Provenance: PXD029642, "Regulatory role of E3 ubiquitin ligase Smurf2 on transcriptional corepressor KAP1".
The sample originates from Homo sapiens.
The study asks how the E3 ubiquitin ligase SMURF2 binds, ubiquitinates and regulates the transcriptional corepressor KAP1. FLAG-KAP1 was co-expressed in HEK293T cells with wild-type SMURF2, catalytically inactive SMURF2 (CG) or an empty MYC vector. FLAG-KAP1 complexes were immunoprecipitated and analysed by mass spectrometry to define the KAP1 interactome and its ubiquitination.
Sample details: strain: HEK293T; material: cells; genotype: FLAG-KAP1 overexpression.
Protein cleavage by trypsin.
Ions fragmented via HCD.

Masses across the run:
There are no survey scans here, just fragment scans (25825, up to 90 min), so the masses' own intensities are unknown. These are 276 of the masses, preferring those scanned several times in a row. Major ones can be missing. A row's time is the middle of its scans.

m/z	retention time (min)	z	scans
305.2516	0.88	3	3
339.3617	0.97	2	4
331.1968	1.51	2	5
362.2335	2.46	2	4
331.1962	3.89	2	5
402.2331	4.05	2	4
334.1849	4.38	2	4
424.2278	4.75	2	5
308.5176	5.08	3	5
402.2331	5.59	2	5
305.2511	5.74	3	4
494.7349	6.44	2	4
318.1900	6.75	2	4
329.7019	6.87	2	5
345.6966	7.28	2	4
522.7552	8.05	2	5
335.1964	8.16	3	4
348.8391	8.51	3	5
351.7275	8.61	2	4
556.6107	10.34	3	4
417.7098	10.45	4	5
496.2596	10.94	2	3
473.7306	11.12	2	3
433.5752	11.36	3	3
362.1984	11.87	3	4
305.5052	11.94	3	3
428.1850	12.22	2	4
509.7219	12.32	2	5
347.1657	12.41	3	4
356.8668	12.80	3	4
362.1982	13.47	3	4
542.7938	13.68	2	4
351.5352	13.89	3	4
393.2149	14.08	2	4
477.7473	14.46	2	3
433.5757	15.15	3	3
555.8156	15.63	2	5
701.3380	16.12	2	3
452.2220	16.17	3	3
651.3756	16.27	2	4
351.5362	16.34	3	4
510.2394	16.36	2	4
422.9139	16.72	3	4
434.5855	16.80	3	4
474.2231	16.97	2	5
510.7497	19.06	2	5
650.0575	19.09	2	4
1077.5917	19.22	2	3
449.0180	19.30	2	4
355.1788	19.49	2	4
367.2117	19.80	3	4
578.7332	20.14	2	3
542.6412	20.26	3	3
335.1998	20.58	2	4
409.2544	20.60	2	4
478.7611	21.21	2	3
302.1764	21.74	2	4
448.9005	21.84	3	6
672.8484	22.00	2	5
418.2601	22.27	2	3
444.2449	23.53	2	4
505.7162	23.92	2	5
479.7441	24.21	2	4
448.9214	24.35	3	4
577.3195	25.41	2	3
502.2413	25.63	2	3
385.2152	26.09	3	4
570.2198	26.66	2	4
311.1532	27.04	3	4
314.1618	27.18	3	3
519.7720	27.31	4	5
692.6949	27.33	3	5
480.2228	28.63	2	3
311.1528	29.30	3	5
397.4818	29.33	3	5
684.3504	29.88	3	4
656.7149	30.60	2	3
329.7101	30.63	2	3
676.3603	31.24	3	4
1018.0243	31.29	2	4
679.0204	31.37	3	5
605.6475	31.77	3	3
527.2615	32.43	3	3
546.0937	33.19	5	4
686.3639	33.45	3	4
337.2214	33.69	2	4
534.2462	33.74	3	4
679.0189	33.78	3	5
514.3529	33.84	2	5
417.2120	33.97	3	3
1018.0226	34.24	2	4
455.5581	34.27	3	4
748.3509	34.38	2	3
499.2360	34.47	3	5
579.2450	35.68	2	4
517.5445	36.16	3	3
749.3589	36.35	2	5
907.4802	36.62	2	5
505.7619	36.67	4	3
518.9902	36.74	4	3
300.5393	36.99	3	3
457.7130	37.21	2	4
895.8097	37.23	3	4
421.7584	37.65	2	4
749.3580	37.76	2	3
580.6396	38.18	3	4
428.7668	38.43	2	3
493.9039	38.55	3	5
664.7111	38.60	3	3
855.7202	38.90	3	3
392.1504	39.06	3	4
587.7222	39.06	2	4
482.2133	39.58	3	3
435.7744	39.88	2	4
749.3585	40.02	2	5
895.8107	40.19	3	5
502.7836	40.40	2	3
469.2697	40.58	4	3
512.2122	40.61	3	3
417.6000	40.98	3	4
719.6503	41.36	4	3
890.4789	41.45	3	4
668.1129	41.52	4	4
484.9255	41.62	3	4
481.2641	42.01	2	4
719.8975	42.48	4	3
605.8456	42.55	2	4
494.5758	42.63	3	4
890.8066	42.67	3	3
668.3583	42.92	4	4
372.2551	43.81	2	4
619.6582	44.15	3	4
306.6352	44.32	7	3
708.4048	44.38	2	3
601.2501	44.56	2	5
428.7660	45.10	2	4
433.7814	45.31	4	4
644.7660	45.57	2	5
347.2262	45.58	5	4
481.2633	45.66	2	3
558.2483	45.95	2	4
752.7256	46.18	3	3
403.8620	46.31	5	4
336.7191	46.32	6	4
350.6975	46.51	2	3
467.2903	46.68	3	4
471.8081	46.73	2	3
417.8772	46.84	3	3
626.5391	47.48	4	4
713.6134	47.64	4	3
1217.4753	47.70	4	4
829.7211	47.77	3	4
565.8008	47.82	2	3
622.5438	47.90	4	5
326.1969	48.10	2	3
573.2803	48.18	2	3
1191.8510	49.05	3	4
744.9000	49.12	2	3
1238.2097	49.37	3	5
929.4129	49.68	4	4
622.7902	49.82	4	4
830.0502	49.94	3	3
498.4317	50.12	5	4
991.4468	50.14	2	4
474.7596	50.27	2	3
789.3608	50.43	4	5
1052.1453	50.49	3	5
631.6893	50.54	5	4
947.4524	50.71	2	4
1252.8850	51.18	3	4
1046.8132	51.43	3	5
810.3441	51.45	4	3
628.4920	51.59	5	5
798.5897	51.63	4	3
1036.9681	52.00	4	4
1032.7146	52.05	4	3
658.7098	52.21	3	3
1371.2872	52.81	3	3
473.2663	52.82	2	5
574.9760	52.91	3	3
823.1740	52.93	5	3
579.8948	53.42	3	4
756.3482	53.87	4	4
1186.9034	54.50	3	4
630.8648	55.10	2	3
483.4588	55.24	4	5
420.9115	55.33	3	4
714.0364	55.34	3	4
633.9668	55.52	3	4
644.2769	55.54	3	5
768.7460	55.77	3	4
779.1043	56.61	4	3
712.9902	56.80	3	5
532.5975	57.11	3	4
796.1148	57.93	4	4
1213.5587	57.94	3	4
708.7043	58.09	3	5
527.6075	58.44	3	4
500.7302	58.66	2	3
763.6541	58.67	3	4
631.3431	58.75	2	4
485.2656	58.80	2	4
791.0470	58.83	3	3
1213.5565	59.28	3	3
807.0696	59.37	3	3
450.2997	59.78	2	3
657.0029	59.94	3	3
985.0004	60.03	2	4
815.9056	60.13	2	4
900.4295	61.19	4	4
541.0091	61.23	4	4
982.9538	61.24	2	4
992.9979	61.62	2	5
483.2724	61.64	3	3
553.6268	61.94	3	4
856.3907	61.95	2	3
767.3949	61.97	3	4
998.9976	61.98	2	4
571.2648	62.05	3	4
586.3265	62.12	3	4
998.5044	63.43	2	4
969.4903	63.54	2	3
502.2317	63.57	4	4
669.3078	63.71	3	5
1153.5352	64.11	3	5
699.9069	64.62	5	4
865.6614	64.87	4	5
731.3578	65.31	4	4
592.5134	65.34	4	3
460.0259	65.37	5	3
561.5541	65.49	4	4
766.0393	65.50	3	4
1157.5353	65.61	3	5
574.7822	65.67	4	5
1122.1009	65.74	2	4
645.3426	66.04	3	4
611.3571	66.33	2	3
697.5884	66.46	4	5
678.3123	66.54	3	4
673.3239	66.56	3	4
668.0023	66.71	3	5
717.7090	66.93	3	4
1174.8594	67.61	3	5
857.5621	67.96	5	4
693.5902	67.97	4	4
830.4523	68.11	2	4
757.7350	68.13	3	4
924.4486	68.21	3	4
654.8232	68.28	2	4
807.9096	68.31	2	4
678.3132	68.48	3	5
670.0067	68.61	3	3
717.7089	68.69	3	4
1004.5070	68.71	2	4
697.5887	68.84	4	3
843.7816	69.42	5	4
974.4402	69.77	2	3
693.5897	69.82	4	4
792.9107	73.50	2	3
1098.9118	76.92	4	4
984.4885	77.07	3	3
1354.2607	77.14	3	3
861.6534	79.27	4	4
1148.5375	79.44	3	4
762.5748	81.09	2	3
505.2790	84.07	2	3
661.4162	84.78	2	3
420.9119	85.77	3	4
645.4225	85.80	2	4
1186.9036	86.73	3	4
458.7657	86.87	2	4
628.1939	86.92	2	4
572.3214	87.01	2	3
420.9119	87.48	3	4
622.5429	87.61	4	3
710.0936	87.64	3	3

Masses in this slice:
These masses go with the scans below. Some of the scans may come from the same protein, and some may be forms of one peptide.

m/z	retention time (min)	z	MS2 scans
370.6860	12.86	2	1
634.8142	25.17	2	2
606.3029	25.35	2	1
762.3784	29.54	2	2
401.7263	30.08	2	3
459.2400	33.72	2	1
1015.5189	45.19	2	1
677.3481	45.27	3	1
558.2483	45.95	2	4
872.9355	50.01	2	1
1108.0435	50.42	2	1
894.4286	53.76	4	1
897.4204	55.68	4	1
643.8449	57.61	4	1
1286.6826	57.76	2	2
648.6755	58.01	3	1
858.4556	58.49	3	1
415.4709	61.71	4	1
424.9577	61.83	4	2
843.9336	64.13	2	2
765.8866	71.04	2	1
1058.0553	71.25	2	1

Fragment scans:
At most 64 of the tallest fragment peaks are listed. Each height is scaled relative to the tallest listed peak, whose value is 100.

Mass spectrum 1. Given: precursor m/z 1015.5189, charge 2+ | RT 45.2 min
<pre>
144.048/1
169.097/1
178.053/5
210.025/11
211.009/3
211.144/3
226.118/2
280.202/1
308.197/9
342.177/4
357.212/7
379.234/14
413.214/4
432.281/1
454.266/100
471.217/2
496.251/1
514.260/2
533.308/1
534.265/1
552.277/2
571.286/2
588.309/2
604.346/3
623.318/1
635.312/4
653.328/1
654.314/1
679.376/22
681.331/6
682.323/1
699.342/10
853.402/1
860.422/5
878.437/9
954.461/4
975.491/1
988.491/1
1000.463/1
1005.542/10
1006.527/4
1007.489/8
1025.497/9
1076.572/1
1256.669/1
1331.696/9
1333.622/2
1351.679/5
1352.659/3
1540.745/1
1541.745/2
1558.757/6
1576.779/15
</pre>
Interpreted peaks:
y4: 357.212
y5 +P: 454.266
y8 +PGA: 679.376
y12: 1005.542
y13 +A: 1076.572
y16 +PGT: 1331.696
b5: 342.177
b6 +A: 413.214
b7 +T: 514.260
b8 +G: 571.286
b9 +Q: 699.342
b11 +PG: 853.402
b12 +T: 954.461
b13 +A: 1025.497
b17: 1351.679
b20 +PGA: 1576.779
b7-H2O: 496.251
b9-H2O: 681.331
b9-NH3: 682.323
b13-H2O: 1007.489
b20-H2O: 1558.757
precursor-H2O++: 1006.527
int AP: 169.097
int PL: 211.144
int QP: 226.118
int PPL: 308.197
int APPL: 379.234
int PGAPPL: 533.308
Top hit: GAAAAATGQPGTAPAGTPGAPPLAG [90%]
From: Transcription intermediary factor 1-beta (TRIM28, Q13263)

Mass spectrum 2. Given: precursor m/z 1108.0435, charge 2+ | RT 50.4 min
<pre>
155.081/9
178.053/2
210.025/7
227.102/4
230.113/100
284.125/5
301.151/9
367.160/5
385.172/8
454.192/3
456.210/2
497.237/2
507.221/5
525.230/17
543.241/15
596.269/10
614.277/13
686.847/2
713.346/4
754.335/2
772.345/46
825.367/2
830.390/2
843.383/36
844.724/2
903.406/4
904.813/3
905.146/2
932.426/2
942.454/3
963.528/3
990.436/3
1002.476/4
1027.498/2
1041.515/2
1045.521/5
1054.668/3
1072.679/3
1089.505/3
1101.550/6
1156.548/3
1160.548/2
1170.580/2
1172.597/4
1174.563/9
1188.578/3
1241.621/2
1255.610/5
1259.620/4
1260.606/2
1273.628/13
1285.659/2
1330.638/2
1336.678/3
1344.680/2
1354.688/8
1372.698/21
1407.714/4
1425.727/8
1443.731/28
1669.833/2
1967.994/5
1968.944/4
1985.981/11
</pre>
Interpreted peaks:
y3 +PGG: 230.113
y4 +A: 301.151
y9: 772.345
y10 +A: 843.383
y11 +V: 942.454
y12 +V: 1041.515
y13 +E: 1170.580
b11: 932.426
b12 +L: 1045.521
b13 +E: 1174.563
b14 +V: 1273.628
b15 +V: 1372.698
b16 +A: 1443.731
b18 +PE: 1669.833
b22: 1985.981
y9-H2O: 754.335
y10-H2O: 825.367
b12-H2O: 1027.498
b13-H2O: 1156.548
b14-H2O: 1255.610
b15-H2O: 1354.688
b16-H2O: 1425.727
int PG: 155.081
int PE: 227.102
int PEG: 284.125
int PEGT: 385.172
int PEGTSA: 543.241
Top hit: LASPSGSTSSGLEVVAPEGTSAPGG [90%]
From: Transcription intermediary factor 1-beta (TRIM28, Q13263)

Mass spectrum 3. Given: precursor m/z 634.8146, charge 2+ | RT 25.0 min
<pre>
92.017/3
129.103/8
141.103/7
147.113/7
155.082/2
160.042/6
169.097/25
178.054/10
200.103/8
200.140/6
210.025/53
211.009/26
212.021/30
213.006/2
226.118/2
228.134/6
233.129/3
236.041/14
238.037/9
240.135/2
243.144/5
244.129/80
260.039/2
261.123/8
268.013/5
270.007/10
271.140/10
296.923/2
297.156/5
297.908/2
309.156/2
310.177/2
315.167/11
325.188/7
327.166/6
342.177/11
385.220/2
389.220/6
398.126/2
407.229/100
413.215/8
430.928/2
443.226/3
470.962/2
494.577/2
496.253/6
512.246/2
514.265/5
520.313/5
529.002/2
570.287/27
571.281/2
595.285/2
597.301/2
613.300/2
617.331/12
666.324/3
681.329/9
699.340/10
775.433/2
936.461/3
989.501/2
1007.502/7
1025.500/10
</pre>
Relative to scan 1, the neutral mass is about 761.41 Da lighter. The peaks in common include scan 1's b5, b6, b7, b8, b9 and b13. Shifted by that mass: scan 1's y12 to 244.129 (y3 here), y13 to 315.167 (y4 here), y16 to 570.287 (y7 here).
Interpreted peaks:
y3 +PAG: 244.129
y4 +A: 315.167
y7 +PGT: 570.287
b3 +GAA: 200.103
b4 +A: 271.140
b5 +A: 342.177
b6 +A: 413.215
b7 +T: 514.265
b8 +G: 571.281
b9 +Q: 699.340
b13: 1025.500
y3-H2O: 226.118
y4-H2O: 297.156
b7-H2O: 496.253
b9-H2O: 681.329
b12-H2O: 936.461
a4: 243.144
a6: 385.220
int APA: 240.135
int PGTA: 327.166
Top hit: GAAAAATGQPGTAPAG [99%]
From: Transcription intermediary factor 1-beta (TRIM28, Q13263)

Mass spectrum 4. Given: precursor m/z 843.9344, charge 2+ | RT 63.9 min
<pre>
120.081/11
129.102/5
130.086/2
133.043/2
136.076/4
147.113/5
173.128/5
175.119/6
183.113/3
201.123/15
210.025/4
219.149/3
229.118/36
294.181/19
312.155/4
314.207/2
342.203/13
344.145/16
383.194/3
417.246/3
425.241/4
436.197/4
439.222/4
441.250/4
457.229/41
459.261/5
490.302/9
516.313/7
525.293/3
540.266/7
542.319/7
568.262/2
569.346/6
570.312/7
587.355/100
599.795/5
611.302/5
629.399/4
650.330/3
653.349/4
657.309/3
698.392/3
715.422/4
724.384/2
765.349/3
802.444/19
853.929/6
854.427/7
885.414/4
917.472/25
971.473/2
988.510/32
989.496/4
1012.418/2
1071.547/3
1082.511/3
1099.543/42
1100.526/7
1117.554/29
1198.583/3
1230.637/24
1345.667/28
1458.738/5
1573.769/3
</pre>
Interpreted peaks:
y1 +K: 147.113
y2 +F: 294.181
y4 +PV: 490.302
y5 +P: 587.355
y7 +SQ: 802.444
y8 +D: 917.472
y9 +A: 988.510
y10 +T[Formyl]: 1117.554
y11 +L: 1230.637
y12 +D: 1345.667
y13 +L: 1458.738
y14 +D: 1573.769
b2 +LD: 229.118
b3 +L: 342.203
b4 +D: 457.229
b5 +L: 570.312
b8 +T[Formyl]AD: 885.414
y1-H2O: 129.102
y1-NH3: 130.086
y6-NH3: 698.392
y10-H2O: 1099.543
b4-H2O: 439.222
a2: 201.123
a3: 314.207
a5: 542.319
int DLD: 344.145
int PPVF: 441.250
Imm-F: 120.081
Top hit: LDLDLT[Formyl]ADSQPPVFK [90%]
From: Transcription intermediary factor 1-beta (TRIM28, Q13263)

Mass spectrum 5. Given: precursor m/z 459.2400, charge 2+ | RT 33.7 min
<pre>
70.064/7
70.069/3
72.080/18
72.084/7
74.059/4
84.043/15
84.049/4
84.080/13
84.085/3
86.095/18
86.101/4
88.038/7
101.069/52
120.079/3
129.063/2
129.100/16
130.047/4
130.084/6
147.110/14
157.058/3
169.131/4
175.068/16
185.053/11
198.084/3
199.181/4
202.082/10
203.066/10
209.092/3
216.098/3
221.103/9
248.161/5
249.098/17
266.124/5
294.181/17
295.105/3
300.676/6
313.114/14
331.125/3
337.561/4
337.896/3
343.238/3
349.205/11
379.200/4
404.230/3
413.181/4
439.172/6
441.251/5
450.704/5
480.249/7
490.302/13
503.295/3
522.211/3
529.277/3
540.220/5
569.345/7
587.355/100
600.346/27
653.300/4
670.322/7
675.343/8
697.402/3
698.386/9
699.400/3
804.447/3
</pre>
Against scan 4, the neutral mass is about 769.39 Da lighter. Shared peaks include that scan's y2, y4 and y5.
Interpreted peaks:
y2 +FK: 294.181
y4 +PV: 490.302
y5 +P: 587.355
b2 +DS: 203.066
b3 +Q: 331.125
y1-NH3: 130.084
y6-NH3: 698.386
b2-H2O: 185.053
b3-H2O: 313.114
a1: 88.038
a2: 175.068
int SQ: 216.098
int PPVF: 441.251
Imm-P: 70.064
Imm-V: 72.080
Imm-Q-NH3: 84.043
Imm-K-NH3: 84.080
Imm-Q: 101.069
Imm-F: 120.079
Top hit: DSQPPVFK [99%]
From: Transcription intermediary factor 1-beta (TRIM28, Q13263)

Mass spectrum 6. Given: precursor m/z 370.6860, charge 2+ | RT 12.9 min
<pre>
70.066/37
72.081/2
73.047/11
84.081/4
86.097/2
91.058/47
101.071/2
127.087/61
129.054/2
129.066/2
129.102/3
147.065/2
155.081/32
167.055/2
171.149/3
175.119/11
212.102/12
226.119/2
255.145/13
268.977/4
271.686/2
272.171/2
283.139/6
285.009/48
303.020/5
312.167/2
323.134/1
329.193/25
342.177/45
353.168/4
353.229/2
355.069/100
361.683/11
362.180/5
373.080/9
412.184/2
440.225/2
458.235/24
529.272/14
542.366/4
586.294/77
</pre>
Interpreted peaks:
y1 +R: 175.119
y2 +P: 272.171
y3 +G: 329.193
y4 +E: 458.235
y5 +A: 529.272
y6 +G: 586.294
y7++ +P: 342.177
b2 +GP: 155.081
b3 +G: 212.102
b4 +A: 283.139
b5 +E: 412.184
y2-NH3: 255.145
y3-NH3: 312.167
y4-H2O: 440.225
a2: 127.087
precursor-H2O++: 361.683
int GA-CO: 101.071
int GA: 129.066
int PGA: 226.119
Imm-P: 70.066
Top hit: GPGAEGPR [99%]
From: Transcription intermediary factor 1-beta (TRIM28, Q13263)

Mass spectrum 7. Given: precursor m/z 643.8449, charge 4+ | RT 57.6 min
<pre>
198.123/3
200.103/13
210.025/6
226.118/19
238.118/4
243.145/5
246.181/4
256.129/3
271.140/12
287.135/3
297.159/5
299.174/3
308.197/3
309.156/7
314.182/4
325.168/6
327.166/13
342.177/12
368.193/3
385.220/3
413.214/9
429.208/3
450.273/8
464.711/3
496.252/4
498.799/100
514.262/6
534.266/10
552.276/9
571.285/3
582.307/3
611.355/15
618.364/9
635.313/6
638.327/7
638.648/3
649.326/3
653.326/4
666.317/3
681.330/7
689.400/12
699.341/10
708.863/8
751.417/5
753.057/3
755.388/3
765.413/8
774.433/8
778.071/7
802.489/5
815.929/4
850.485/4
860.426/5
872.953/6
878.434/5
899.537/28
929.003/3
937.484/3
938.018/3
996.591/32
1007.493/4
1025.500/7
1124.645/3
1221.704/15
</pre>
Compared with scan 1, the neutral mass is about 542.33 Da heavier. The peaks in common include scan 1's b5, b6, b7, b8, b9 and b13. Shifted by that mass: that scan's y4 to 899.537 (y9 here), y5 to 996.591 (y10 here), y8 to 1221.704 (y13 here).
Interpreted peaks:
y2 +VK: 246.181
y6: 618.364
y7 +A: 689.400
y8 +L: 802.489
y9 +P: 899.537
y9++: 450.273
y10 +P: 996.591
y10++: 498.799
y12 +GA: 1124.645
y13 +P: 1221.704
y13++: 611.355
y17++: 774.433
b3 +GAA: 200.103
b4 +A: 271.140
b5 +A: 342.177
b6 +A: 413.214
b7 +T: 514.262
b8 +G: 571.285
b9 +Q: 699.341
b13: 1025.500
y21-NH3++: 929.003
b7-H2O: 496.252
b9-H2O: 681.330
b13-H2O: 1007.493
a4: 243.145
a5: 314.182
a6: 385.220
int QP-CO: 198.123
int QP: 226.118
int PGT-H2O: 238.118
int PGT: 256.129
int TGQ: 287.135
int PPL: 308.197
int PGTA: 327.166
Top hit: GAAAAATGQPGTAPAGTPGAPPLAGMAIVK [99%]
From: Transcription intermediary factor 1-beta (TRIM28, Q13263)

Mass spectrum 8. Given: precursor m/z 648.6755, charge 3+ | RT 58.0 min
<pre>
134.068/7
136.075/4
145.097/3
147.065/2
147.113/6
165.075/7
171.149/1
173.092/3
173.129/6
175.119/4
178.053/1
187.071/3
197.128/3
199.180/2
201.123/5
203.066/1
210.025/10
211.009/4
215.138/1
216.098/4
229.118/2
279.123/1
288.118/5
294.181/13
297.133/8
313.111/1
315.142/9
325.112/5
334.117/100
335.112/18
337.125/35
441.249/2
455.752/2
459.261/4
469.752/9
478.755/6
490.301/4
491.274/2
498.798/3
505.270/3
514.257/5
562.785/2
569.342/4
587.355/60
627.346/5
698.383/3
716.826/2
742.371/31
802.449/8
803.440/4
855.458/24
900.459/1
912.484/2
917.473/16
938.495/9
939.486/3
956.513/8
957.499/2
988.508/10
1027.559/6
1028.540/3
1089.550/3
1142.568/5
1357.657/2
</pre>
Relative to scan 5, the neutral mass is about 1026.54 Da heavier. The peaks in common include that scan's y2, y4 and y5. Moved by the same mass: scan 5's b3 to 1357.657 (b12 here).
Interpreted peaks:
y1 +K: 147.113
y2 +F: 294.181
y3++ +V: 197.128
y4 +P: 490.301
y5 +P: 587.355
y7 +SQ: 802.449
y8 +D: 917.473
y9 +A: 988.508
y10 +T: 1089.550
b4: 514.257
b5 +L: 627.346
b6 +D: 742.371
b7 +L: 855.458
b8 +T: 956.513
b8++: 478.755
b10 +AD: 1142.568
b12 +SQ: 1357.657
y6-NH3: 698.383
b8-H2O: 938.495
b8-NH3: 939.486
b8-H2O++: 469.752
b9-H2O++: 505.270
b10-H2O++: 562.785
int TA-CO: 145.097
int TA: 173.092
int AD: 187.071
int LD-CO: 201.123
int DS: 203.066
int LT: 215.138
int SQ: 216.098
int LD: 229.118
int TAD: 288.118
int PPVF: 441.249
Top hit: ERLDLDLTADSQPPVFK [99%]
From: Transcription intermediary factor 1-beta (TRIM28, Q13263)

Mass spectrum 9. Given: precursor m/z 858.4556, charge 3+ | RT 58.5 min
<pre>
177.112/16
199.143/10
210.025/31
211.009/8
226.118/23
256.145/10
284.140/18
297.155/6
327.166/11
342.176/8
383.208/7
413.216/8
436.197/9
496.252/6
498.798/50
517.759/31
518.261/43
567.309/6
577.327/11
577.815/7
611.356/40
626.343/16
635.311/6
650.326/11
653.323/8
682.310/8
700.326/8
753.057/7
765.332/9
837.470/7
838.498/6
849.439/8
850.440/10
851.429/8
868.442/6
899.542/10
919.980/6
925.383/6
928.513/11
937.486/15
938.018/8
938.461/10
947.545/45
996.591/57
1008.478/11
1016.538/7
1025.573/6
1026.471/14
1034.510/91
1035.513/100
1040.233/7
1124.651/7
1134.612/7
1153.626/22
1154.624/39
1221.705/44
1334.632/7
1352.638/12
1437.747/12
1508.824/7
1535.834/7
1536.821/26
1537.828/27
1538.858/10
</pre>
Relative to scan 7, the neutral mass is about 0.99 Da heavier. The peaks in common include that scan's b5, b6, y9, y10, y10++, y12, y13 and y13++. Shifted by that mass: scan 7's b9 to 700.326.
Interpreted peaks:
y9: 899.542
y10 +P: 996.591
y10++: 498.798
y12 +GA: 1124.651
y13 +P: 1221.705
y13++: 611.356
b5: 342.176
b6 +A: 413.216
b9 +TGQ[Deamidated]: 700.326
b17: 1352.638
y21-H2O++: 928.513
b7-H2O: 496.252
b9-H2O: 682.310
b13-H2O: 1008.478
b17-H2O: 1334.632
int PAG: 226.118
int APAG: 297.155
int PGTA: 327.166
Top hit: GAAAAATGQ[Deamidated]PGTAPAGTPGAPPLAGMAIVK [85%]
From: Transcription intermediary factor 1-beta (TRIM28, Q13263)

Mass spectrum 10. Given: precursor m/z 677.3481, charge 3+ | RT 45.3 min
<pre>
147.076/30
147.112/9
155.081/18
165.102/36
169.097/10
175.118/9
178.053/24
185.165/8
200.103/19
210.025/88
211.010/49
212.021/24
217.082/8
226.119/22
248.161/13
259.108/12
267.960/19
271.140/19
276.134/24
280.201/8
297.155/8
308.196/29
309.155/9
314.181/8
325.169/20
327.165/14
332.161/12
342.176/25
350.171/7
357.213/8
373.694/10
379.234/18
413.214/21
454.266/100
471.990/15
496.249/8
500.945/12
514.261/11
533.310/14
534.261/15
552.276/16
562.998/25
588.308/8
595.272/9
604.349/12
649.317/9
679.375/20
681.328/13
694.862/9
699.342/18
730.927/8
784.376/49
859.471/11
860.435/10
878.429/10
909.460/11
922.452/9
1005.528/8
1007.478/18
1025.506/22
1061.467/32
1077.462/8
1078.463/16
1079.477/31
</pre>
Same neutral mass as scan 1, in a different charge state and at about the same time. Recurring here: scan 1's b6, b7, b9, b13, y4, y5, y8 and y12.
Interpreted peaks:
y2 +AG: 147.076
y4 +PL: 357.213
y5 +P: 454.266
y8 +PGA: 679.375
y12: 1005.528
b3 +GAA: 200.103
b4 +A: 271.140
b5 +A: 342.176
b6 +A: 413.214
b7 +T: 514.261
b9 +GQ: 699.342
b13: 1025.506
b7-H2O: 496.249
b9-H2O: 681.328
a5: 314.181
int PAG: 226.119
int APAG: 297.155
int PPL: 308.196
int PGTA: 327.165
int APPL: 379.234
int PGAPPL: 533.310
Top hit: GAAAAATGQPGTAPAGTPGAPPLAG [90%]
From: Transcription intermediary factor 1-beta (TRIM28, Q13263)

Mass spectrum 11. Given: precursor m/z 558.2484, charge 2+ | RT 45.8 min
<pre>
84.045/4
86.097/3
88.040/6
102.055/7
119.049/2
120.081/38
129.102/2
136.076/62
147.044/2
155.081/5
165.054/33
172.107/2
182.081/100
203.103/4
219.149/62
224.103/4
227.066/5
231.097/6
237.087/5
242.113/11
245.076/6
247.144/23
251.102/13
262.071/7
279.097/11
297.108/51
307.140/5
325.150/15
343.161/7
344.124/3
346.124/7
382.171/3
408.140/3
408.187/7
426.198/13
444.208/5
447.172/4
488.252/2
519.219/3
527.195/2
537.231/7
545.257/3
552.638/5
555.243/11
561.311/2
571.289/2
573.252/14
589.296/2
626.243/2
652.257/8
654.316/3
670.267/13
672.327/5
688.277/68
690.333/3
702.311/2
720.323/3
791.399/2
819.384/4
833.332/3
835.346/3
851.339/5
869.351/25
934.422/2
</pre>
Interpreted peaks:
y1 +Y: 182.081
y2 +D: 297.108
y4 +TE: 527.195
y8: 869.351
b2 +VF: 247.144
b5 +PGS: 488.252
b6 +T: 589.296
b8 +TE: 819.384
b9 +D: 934.422
y2-H2O: 279.097
y3-H2O: 408.140
y8-H2O: 851.339
b6-H2O: 571.289
b7-H2O: 672.327
a2: 219.149
int PG: 155.081
int TT: 203.103
int PGS-H2O: 224.103
int ED-H2O: 227.066
int TE: 231.097
int PGS: 242.113
int ED: 245.076
int PGST: 343.161
int TED: 346.124
int PGSTT: 444.208
int TTED: 447.172
int PGSTTE: 573.252
Imm-E-H2O: 84.045
Imm-D: 88.040
Imm-E: 102.055
Imm-F: 120.081
Imm-Y: 136.076
Top hit: VFPGSTTEDY [99%]
From: Transcription intermediary factor 1-beta (TRIM28, Q13263)

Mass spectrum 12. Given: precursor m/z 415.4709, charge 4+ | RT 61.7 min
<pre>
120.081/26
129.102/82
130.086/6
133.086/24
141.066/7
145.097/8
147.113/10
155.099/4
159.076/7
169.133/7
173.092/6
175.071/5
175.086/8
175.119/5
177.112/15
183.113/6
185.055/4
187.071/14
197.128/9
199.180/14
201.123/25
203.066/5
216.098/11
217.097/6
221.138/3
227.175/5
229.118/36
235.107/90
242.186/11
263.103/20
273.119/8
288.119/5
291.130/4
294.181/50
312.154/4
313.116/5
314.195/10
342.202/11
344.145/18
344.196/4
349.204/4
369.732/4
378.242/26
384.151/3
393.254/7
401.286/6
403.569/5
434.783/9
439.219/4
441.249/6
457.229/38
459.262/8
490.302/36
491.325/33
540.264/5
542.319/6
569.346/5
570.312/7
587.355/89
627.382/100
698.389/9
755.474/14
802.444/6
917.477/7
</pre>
Relative to scan 4, the neutral mass is about 28.00 Da lighter. Shared peaks include that scan's b4, b5, y1, y2, y4, y5, y7 and y8.
Interpreted peaks:
y1 +K: 147.113
y2 +F: 294.181
y3 +V: 393.254
y3++: 197.128
y4 +P: 490.302
y5 +P: 587.355
y7 +SQ: 802.444
y8 +D: 917.477
b2 +LD: 229.118
b3 +L: 342.202
b4 +D: 457.229
b5 +L: 570.312
y1-H2O: 129.102
y1-NH3: 130.086
y6-NH3: 698.389
b4-H2O: 439.219
a2: 201.123
a5: 542.319
int TAD: 288.119
int DLD: 344.145
int PVF: 344.196
int PPVF: 441.249
Imm-F: 120.081
Top hit: LDLDLTADSQPPVFK [99%]
From: Transcription intermediary factor 1-beta (TRIM28, Q13263)

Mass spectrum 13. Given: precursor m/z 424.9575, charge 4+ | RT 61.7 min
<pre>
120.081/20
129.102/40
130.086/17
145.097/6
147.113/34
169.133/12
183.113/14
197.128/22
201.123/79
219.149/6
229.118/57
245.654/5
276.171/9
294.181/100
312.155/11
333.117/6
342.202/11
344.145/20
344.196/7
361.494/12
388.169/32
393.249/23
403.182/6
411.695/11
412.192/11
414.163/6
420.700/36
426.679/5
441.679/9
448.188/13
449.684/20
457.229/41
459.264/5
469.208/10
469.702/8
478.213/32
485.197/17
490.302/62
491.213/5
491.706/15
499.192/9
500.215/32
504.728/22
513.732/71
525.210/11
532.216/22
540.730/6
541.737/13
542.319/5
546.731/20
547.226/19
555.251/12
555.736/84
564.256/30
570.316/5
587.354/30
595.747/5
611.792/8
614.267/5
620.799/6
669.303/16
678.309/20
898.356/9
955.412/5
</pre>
Compared with scan 12, this peptide measures about 37.95 Da heavier. Shared peaks include that scan's b4, b5, y1, y2, y3, y3++, y4 and y5. Shifted by that mass: scan 12's y8 to 955.412.
Interpreted peaks:
y1 +K: 147.113
y2 +F: 294.181
y3 +V: 393.249
y3++: 197.128
y4 +P: 490.302
y4++: 245.654
y5 +P: 587.354
y8 +D[Cation:Ca]SQ: 955.412
y8++: 478.213
y9++ +A: 513.732
y10++ +T: 564.256
y11++ +L: 620.799
y12++ +D: 678.309
b2 +LD: 229.118
b3 +L: 342.202
b4 +D: 457.229
b5 +L: 570.316
y1-H2O: 129.102
y1-NH3: 130.086
y2-H2O: 276.171
y8-H2O++: 469.208
y8-NH3++: 469.702
y9-H2O++: 504.728
y10-H2O++: 555.251
y11-H2O++: 611.792
y12-H2O++: 669.303
a2: 201.123
a5: 542.319
precursor-NH3++++: 420.700
int DLD: 344.145
int PVF: 344.196
Imm-F: 120.081
Top hit: LDLDLTADSQPPVFK + a calcium ion in place of two protons (+37.947 Da) (site open) [90%]
From: Transcription intermediary factor 1-beta (TRIM28, Q13263)

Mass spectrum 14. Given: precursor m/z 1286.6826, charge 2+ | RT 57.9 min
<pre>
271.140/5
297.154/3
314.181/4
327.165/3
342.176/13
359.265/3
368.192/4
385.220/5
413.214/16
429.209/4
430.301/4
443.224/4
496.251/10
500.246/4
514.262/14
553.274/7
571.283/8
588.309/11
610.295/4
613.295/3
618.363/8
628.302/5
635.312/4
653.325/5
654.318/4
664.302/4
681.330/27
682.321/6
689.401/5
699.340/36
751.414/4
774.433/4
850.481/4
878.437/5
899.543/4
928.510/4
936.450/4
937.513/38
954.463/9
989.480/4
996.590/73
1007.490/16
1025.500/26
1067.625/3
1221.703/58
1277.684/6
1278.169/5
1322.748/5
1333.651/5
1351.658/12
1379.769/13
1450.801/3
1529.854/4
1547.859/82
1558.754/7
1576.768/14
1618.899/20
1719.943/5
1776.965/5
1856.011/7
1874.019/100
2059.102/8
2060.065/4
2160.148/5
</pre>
Same neutral mass as scan 7, in a different charge state and at about the same time. Shared peaks include that scan's b9, b13, y6, y7, y9, y10, y13 and y17++.
Interpreted peaks:
y3 +IVK: 359.265
y4 +A: 430.301
y6 +GM: 618.363
y7 +A: 689.401
y9 +PL: 899.543
y10 +P: 996.590
y11 +A: 1067.625
y13 +PG: 1221.703
y14 +T: 1322.748
y15 +G: 1379.769
y16 +A: 1450.801
y17 +P: 1547.859
y17++: 774.433
y18 +A: 1618.899
y19 +T: 1719.943
y20 +G: 1776.965
y21 +P: 1874.019
y21++: 937.513
y23 +GQ: 2059.102
y24 +T: 2160.148
b4: 271.140
b5 +A: 342.176
b6 +A: 413.214
b7 +T: 514.262
b8 +G: 571.283
b9 +Q: 699.340
b12 +PGT: 954.463
b13 +A: 1025.500
b17: 1351.658
b20 +PGA: 1576.768
y17-H2O: 1529.854
y21-H2O: 1856.011
y21-H2O++: 928.510
b7-H2O: 496.251
b8-H2O: 553.274
b9-H2O: 681.330
b9-NH3: 682.321
b12-H2O: 936.450
b13-H2O: 1007.490
b17-H2O: 1333.651
b20-H2O: 1558.754
a5: 314.181
a6: 385.220
precursor-H2O++: 1277.684
precursor-NH3++: 1278.169
int APAG: 297.154
int PGTA: 327.165
Top hit: GAAAAATGQPGTAPAGTPGAPPLAGMAIVK [99%]
From: Transcription intermediary factor 1-beta (TRIM28, Q13263)

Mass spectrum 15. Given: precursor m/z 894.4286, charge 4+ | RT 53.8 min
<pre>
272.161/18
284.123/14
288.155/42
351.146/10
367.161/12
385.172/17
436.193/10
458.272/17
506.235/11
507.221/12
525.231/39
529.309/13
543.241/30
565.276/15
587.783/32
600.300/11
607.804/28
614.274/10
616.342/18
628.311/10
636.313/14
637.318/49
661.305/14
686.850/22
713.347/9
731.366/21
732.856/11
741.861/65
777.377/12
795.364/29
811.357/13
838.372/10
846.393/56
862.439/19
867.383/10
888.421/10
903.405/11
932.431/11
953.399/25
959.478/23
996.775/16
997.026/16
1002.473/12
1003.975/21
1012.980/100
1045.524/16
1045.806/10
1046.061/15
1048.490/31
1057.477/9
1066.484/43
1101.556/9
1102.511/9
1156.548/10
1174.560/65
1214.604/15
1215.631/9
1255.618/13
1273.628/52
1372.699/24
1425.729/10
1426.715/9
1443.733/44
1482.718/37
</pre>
Interpreted peaks: no assignments
Top hit: none found

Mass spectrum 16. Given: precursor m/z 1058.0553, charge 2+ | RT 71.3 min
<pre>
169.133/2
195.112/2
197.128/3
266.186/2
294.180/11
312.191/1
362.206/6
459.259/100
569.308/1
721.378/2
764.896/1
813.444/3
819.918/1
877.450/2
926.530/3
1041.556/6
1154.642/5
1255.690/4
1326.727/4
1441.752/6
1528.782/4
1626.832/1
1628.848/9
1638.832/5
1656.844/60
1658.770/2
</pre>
Interpreted peaks:
y3 +PVF: 362.206
y4 +P: 459.259
b7: 813.444
b8 +L: 926.530
b9 +D: 1041.556
b10 +L: 1154.642
b11 +T: 1255.690
b12 +A: 1326.727
b13 +D: 1441.752
b13++: 721.378
b14 +S: 1528.782
b14++: 764.896
b15 +Q: 1656.844
b16++ +P: 877.450
b10-NH3++: 569.308
b15-H2O: 1638.832
b15-H2O++: 819.918
a15: 1628.848
int PV-CO: 169.133
int PP: 195.112
int PV: 197.128
int PPV: 294.180
Top hit: VSLERLDLDLTADSQPPVF [99%]
From: Transcription intermediary factor 1-beta (TRIM28, Q13263)

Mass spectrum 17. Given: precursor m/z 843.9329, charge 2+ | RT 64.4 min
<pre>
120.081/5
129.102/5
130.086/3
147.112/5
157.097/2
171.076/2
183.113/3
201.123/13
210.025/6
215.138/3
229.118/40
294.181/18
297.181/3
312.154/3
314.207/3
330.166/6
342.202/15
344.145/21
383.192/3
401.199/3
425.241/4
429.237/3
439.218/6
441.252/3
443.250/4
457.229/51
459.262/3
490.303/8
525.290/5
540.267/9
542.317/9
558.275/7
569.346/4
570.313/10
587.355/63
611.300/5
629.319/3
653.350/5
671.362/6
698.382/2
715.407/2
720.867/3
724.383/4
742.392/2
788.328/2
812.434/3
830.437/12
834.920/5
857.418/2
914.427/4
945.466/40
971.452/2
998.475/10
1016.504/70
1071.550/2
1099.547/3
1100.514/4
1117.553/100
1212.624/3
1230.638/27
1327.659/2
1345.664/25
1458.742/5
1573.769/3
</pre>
The same precursor as scan 4. A modification may sit on another residue here, which would move the fragments between the two sites. The peaks in common include scan 4's y2, y4, y5, y10, y11, y12, y13 and y14.
Interpreted peaks:
y1 +K: 147.112
y2 +F: 294.181
y4 +PV: 490.303
y5 +P: 587.355
y6 +Q: 715.407
y7 +S[Formyl]: 830.437
y8 +D: 945.466
y9 +A: 1016.504
y10 +T: 1117.553
y11 +L: 1230.638
y12 +D: 1345.664
y13 +L: 1458.742
y14 +D: 1573.769
b2 +LD: 229.118
b3 +L: 342.202
b4 +D: 457.229
b5 +L: 570.313
b6 +T: 671.362
b7 +A: 742.392
b8 +D: 857.418
b10 +S[Formyl]Q: 1100.514
y1-H2O: 129.102
y1-NH3: 130.086
y6-NH3: 698.382
y7-H2O: 812.434
y10-H2O: 1099.547
y11-H2O: 1212.624
y12-H2O: 1327.659
y13-H2O++: 720.867
b4-H2O: 439.218
b6-H2O: 653.350
b7-H2O: 724.383
a2: 201.123
a3: 314.207
a4: 429.237
a5: 542.317
precursor-H2O++: 834.920
int LT: 215.138
int DLT-H2O: 312.154
int DLT: 330.166
int DLD: 344.145
int DLTA: 401.199
int PPVF: 441.252
int LDLT: 443.250
Imm-F: 120.081
Top hit: LDLDLTADS[Formyl]QPPVFK [90%]
From: Transcription intermediary factor 1-beta (TRIM28, Q13263)

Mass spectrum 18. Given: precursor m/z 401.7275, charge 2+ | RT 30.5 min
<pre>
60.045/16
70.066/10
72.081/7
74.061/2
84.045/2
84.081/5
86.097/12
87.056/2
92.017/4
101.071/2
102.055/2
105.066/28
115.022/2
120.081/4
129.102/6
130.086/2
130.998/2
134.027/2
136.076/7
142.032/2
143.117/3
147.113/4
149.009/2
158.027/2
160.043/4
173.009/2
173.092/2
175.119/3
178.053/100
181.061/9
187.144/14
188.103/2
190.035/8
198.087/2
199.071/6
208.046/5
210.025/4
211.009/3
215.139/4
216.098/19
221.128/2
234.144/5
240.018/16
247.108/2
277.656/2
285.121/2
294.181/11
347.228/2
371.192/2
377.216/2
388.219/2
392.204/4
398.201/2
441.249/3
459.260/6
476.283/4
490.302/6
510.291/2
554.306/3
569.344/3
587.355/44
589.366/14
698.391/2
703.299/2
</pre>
Relative to scan 5, the neutral mass is about 115.02 Da lighter. Recurring here: that scan's y2, y4 and y5. Moved by the same mass: that scan's b3 to 216.098 (b2 here).
Interpreted peaks:
y1 +K: 147.113
y2 +F: 294.181
y4 +PV: 490.302
y5 +P: 587.355
b2 +SQ: 216.098
y1-H2O: 129.102
y1-NH3: 130.086
y6-NH3: 698.391
b2-H2O: 198.087
b2-NH3: 199.071
a1: 60.045
a2: 188.103
int PPVF: 441.249
Imm-P: 70.066
Imm-V: 72.081
Imm-Q-NH3: 84.045
Imm-K-NH3: 84.081
Imm-Q: 101.071
Imm-F: 120.081
Top hit: SQPPVFK [95%]
From: Transcription intermediary factor 1-beta (TRIM28, Q13263)

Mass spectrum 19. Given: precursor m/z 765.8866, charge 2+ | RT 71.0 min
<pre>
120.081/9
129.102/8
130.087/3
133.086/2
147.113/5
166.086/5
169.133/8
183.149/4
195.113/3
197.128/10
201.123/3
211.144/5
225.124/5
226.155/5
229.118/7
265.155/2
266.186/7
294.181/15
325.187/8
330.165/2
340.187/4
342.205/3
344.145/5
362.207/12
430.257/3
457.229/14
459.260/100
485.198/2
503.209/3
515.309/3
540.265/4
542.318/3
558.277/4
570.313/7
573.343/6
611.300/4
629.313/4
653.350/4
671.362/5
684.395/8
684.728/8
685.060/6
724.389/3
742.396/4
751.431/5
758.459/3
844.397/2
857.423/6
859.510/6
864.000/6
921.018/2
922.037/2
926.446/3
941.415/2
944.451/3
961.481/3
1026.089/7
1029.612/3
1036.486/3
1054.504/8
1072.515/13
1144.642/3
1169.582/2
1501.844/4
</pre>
Relative to scan 12, this peptide measures about 128.10 Da lighter. Shared peaks include that scan's b2, b3, b4 and b5. Shifted by that mass: scan 12's y2 to 166.086 (y1 here), y3 to 265.155 (y2 here), y4 to 362.207 (y3 here), y5 to 459.260 (y4 here).
Interpreted peaks:
y1 +F: 166.086
y2 +V: 265.155
y3 +P: 362.207
y4 +P: 459.260
b2 +LD: 229.118
b3 +L: 342.205
b4 +D: 457.229
b5 +L: 570.313
b6 +T: 671.362
b7 +A: 742.396
b8 +D: 857.423
b9 +S: 944.451
b10 +Q: 1072.515
b6-H2O: 653.350
b7-H2O: 724.389
b9-H2O: 926.446
b10-H2O: 1054.504
a2: 201.123
a5: 542.318
int PV-CO: 169.133
int PP: 195.113
int PV: 197.128
int PPV: 294.181
int DLT: 330.165
int DLD: 344.145
Imm-F: 120.081
Top hit: LDLDLTADSQPPVF [99%]
From: Transcription intermediary factor 1-beta (TRIM28, Q13263)

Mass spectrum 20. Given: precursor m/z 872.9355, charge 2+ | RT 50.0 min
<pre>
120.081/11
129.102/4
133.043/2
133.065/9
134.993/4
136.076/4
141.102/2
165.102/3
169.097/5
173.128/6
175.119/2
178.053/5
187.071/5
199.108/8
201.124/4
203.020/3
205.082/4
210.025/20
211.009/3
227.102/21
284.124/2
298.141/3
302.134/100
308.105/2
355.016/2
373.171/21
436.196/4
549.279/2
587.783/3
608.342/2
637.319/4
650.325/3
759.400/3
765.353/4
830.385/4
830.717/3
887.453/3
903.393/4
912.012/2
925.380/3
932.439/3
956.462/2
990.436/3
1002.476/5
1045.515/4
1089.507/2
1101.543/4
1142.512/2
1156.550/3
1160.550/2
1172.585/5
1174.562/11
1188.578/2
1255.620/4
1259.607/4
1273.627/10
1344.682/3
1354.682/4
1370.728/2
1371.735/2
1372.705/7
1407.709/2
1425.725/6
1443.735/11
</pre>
Against scan 2, the neutral mass is about 470.22 Da lighter. Recurring here: scan 2's b11, b12, b13, b14, b15 and b16. Moved by the same mass: that scan's y9 to 302.134 (y3 here), y10 to 373.171 (y4 here).
Interpreted peaks:
y2 +EG: 205.082
y3 +P: 302.134
y4 +A: 373.171
b11: 932.439
b12 +L: 1045.515
b13 +E: 1174.562
b14 +V: 1273.627
b15 +V: 1372.705
b16 +A: 1443.735
y2-H2O: 187.071
y3-H2O: 284.124
b13-H2O: 1156.550
b14-H2O: 1255.620
b15-H2O: 1354.682
b16-H2O: 1425.725
int AP-CO: 141.102
int AP: 169.097
int PE-CO: 199.108
int PE: 227.102
int APE: 298.141
Top hit: LASPSGSTSSGLEVVAPEG [90%]
From: Transcription intermediary factor 1-beta (TRIM28, Q13263)

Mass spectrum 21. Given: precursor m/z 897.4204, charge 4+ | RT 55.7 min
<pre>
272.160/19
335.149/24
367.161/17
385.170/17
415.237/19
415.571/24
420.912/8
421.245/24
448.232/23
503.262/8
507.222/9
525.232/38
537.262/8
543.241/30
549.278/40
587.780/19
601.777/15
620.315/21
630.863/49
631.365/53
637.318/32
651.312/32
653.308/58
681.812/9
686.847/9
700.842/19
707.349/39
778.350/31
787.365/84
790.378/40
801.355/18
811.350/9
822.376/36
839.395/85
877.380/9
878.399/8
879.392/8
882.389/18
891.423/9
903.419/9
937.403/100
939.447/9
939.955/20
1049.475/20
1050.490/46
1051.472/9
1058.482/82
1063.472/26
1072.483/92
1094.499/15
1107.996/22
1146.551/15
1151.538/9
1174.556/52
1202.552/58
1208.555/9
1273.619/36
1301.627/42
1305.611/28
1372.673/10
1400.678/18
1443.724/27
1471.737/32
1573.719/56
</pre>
Interpreted peaks:
y2 +C[Carbamidomethyl]R: 335.149
y3 +I: 448.232
y4 +T: 549.278
y5 +A: 620.315
y6 +S: 707.349
y7 +D: 822.376
y8 +D: 937.403
y9 +L: 1050.490
y10 +T: 1151.538
y11 +G: 1208.555
y12 +P: 1305.611
y12++: 653.308
y13++ +G: 681.812
y16 +PGG: 1573.719
y16++: 787.365
y22++: 1058.482
b3 +LAS: 272.160
b13: 1202.552
b14 +V: 1301.627
b15 +V: 1400.678
b16 +A: 1471.737
y16-H2O++: 778.350
y22-H2O++: 1049.475
a13: 1174.556
a14: 1273.619
a16: 1443.724
int PEGT: 385.170
int PEGTSA: 543.241
Top hit: LASPSGSTS[Formyl]SGLEVVAPEGTSAPGGGPGTLDDSATIC[Carbamidomethyl]R [10%]; LASPSGSTSS[Formyl]GLEVVAPEGTSAPGGGPGTLDDSATIC[Carbamidomethyl]R [10%]; LASPS[Formyl]GSTSSGLEVVAPEGTSAPGGGPGTLDDSATIC[Carbamidomethyl]R [10%]; LASPSGS[Formyl]TSSGLEVVAPEGTSAPGGGPGTLDDSATIC[Carbamidomethyl]R [10%]
Localization is not certain.
From: Transcription intermediary factor 1-beta (TRIM28, Q13263), if the peptide is right

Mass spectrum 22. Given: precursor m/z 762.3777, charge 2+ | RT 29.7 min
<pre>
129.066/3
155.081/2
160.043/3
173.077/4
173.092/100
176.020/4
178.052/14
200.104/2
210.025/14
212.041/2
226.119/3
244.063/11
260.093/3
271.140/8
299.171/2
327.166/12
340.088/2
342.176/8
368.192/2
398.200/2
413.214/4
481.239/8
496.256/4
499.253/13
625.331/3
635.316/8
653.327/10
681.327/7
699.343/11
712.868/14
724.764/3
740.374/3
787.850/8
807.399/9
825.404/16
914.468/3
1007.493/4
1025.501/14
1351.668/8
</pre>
Compared with scan 3, the neutral mass is about 255.13 Da heavier. Shared peaks include that scan's b3, b4, b5, b6, b9 and b13. Moved by the same mass: that scan's y3 to 499.253 (y6 here), y7 to 825.404 (y10 here).
Interpreted peaks:
y2 +PG: 173.092
y6: 499.253
y10: 825.404
b2 +GA: 129.066
b3 +A: 200.104
b4 +A: 271.140
b5 +A: 342.176
b6 +A: 413.214
b9 +TGQ: 699.343
b13: 1025.501
b17: 1351.668
y2-H2O: 155.081
y6-H2O: 481.239
y8-H2O: 653.327
y10-H2O: 807.399
b7-H2O: 496.256
b9-H2O: 681.327
b13-H2O: 1007.493
int QP: 226.119
int PGTA: 327.166
Top hit: GAAAAATGQPGTAPAGTPG [90%]
From: Transcription intermediary factor 1-beta (TRIM28, Q13263)

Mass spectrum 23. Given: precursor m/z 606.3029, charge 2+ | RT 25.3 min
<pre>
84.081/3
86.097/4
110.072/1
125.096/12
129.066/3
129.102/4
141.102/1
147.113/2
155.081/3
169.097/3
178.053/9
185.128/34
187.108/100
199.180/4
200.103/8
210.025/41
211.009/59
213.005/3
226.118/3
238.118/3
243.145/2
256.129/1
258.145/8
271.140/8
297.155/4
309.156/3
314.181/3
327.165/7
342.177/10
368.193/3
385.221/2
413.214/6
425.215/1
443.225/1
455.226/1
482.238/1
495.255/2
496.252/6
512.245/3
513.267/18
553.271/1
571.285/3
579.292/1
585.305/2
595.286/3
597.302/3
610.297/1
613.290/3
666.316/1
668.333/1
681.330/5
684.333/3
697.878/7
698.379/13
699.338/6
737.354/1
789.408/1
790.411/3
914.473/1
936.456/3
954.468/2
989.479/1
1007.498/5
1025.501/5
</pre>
Relative to scan 3, this peptide measures about 57.02 Da lighter. Shared peaks include that scan's b3, b4, b5, b6, b8, b9 and b13. Moved by the same mass: scan 3's y3 to 187.108 (y2 here), y4 to 258.145 (y3 here), y7 to 513.267 (y6 here).
Interpreted peaks:
y2 +PA: 187.108
y3 +A: 258.145
y6 +PGT: 513.267
b2 +GA: 129.066
b3 +A: 200.103
b4 +A: 271.140
b5 +A: 342.177
b6 +A: 413.214
b8 +TG: 571.285
b9 +Q: 699.338
b12 +PGT: 954.468
b13 +A: 1025.501
y2-H2O: 169.097
y6-H2O: 495.255
b7-H2O: 496.252
b8-H2O: 553.271
b9-H2O: 681.330
b12-H2O: 936.456
b13-H2O: 1007.498
a4: 243.145
a5: 314.181
a6: 385.221
precursor-H2O++: 597.302
int PG: 155.081
int QP: 226.118
int PGT-H2O: 238.118
int PGT: 256.129
int PGTA: 327.165
Top hit: GAAAAATGQPGTAPA [99%]
From: Transcription intermediary factor 1-beta (TRIM28, Q13263)

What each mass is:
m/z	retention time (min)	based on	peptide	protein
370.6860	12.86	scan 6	GPGAEGPR	TRIM28
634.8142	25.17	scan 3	GAAAAATGQPGTAPAG	TRIM28
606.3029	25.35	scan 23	GAAAAATGQPGTAPA	TRIM28
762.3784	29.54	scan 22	GAAAAATGQPGTAPAGTPG	TRIM28
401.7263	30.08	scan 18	SQPPVFK	TRIM28
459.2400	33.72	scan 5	DSQPPVFK	TRIM28
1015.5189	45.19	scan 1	GAAAAATGQPGTAPAGTPGAPPLAG	TRIM28
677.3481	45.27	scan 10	GAAAAATGQPGTAPAGTPGAPPLAG	TRIM28
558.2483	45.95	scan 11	VFPGSTTEDY	TRIM28
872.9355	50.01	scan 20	LASPSGSTSSGLEVVAPEG	TRIM28
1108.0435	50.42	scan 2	LASPSGSTSSGLEVVAPEGTSAPGG	TRIM28
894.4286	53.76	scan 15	unassigned	-
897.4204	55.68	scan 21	LASPSGSTS[Formyl]SGLEVVAPEGTSAPGGGPGTLDDSATIC[Carbamidomethyl]R (only a guess)	TRIM28, if the peptide is right
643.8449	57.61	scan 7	GAAAAATGQPGTAPAGTPGAPPLAGMAIVK	TRIM28
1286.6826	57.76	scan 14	GAAAAATGQPGTAPAGTPGAPPLAGMAIVK	TRIM28
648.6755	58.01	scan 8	ERLDLDLTADSQPPVFK	TRIM28
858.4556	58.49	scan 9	GAAAAATGQ[Deamidated]PGTAPAGTPGAPPLAGMAIVK	TRIM28
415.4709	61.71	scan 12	LDLDLTADSQPPVFK	TRIM28
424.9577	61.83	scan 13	LDLDLTADSQPPVFK and a calcium ion in place of two protons (+37.947 Da), position not fixed by the fragments	TRIM28
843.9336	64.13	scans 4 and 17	LDLDLTADS[Formyl]QPPVFK	TRIM28
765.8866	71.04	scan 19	LDLDLTADSQPPVF	TRIM28
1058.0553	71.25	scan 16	VSLERLDLDLTADSQPPVF	TRIM28

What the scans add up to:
- Scans 1, 2, 3, 4, 5, 6, 7, 8, 9, 10, 11, 12, 13, 14, 16, 17, 18, 19, 20, 22 and 23: 15 peptides of Transcription intermediary factor 1-beta (TRIM28, Q13263). These scans cover residues 488-517, 525-554 and 584-616 of its 835 residues. Scan 21 may belong here too.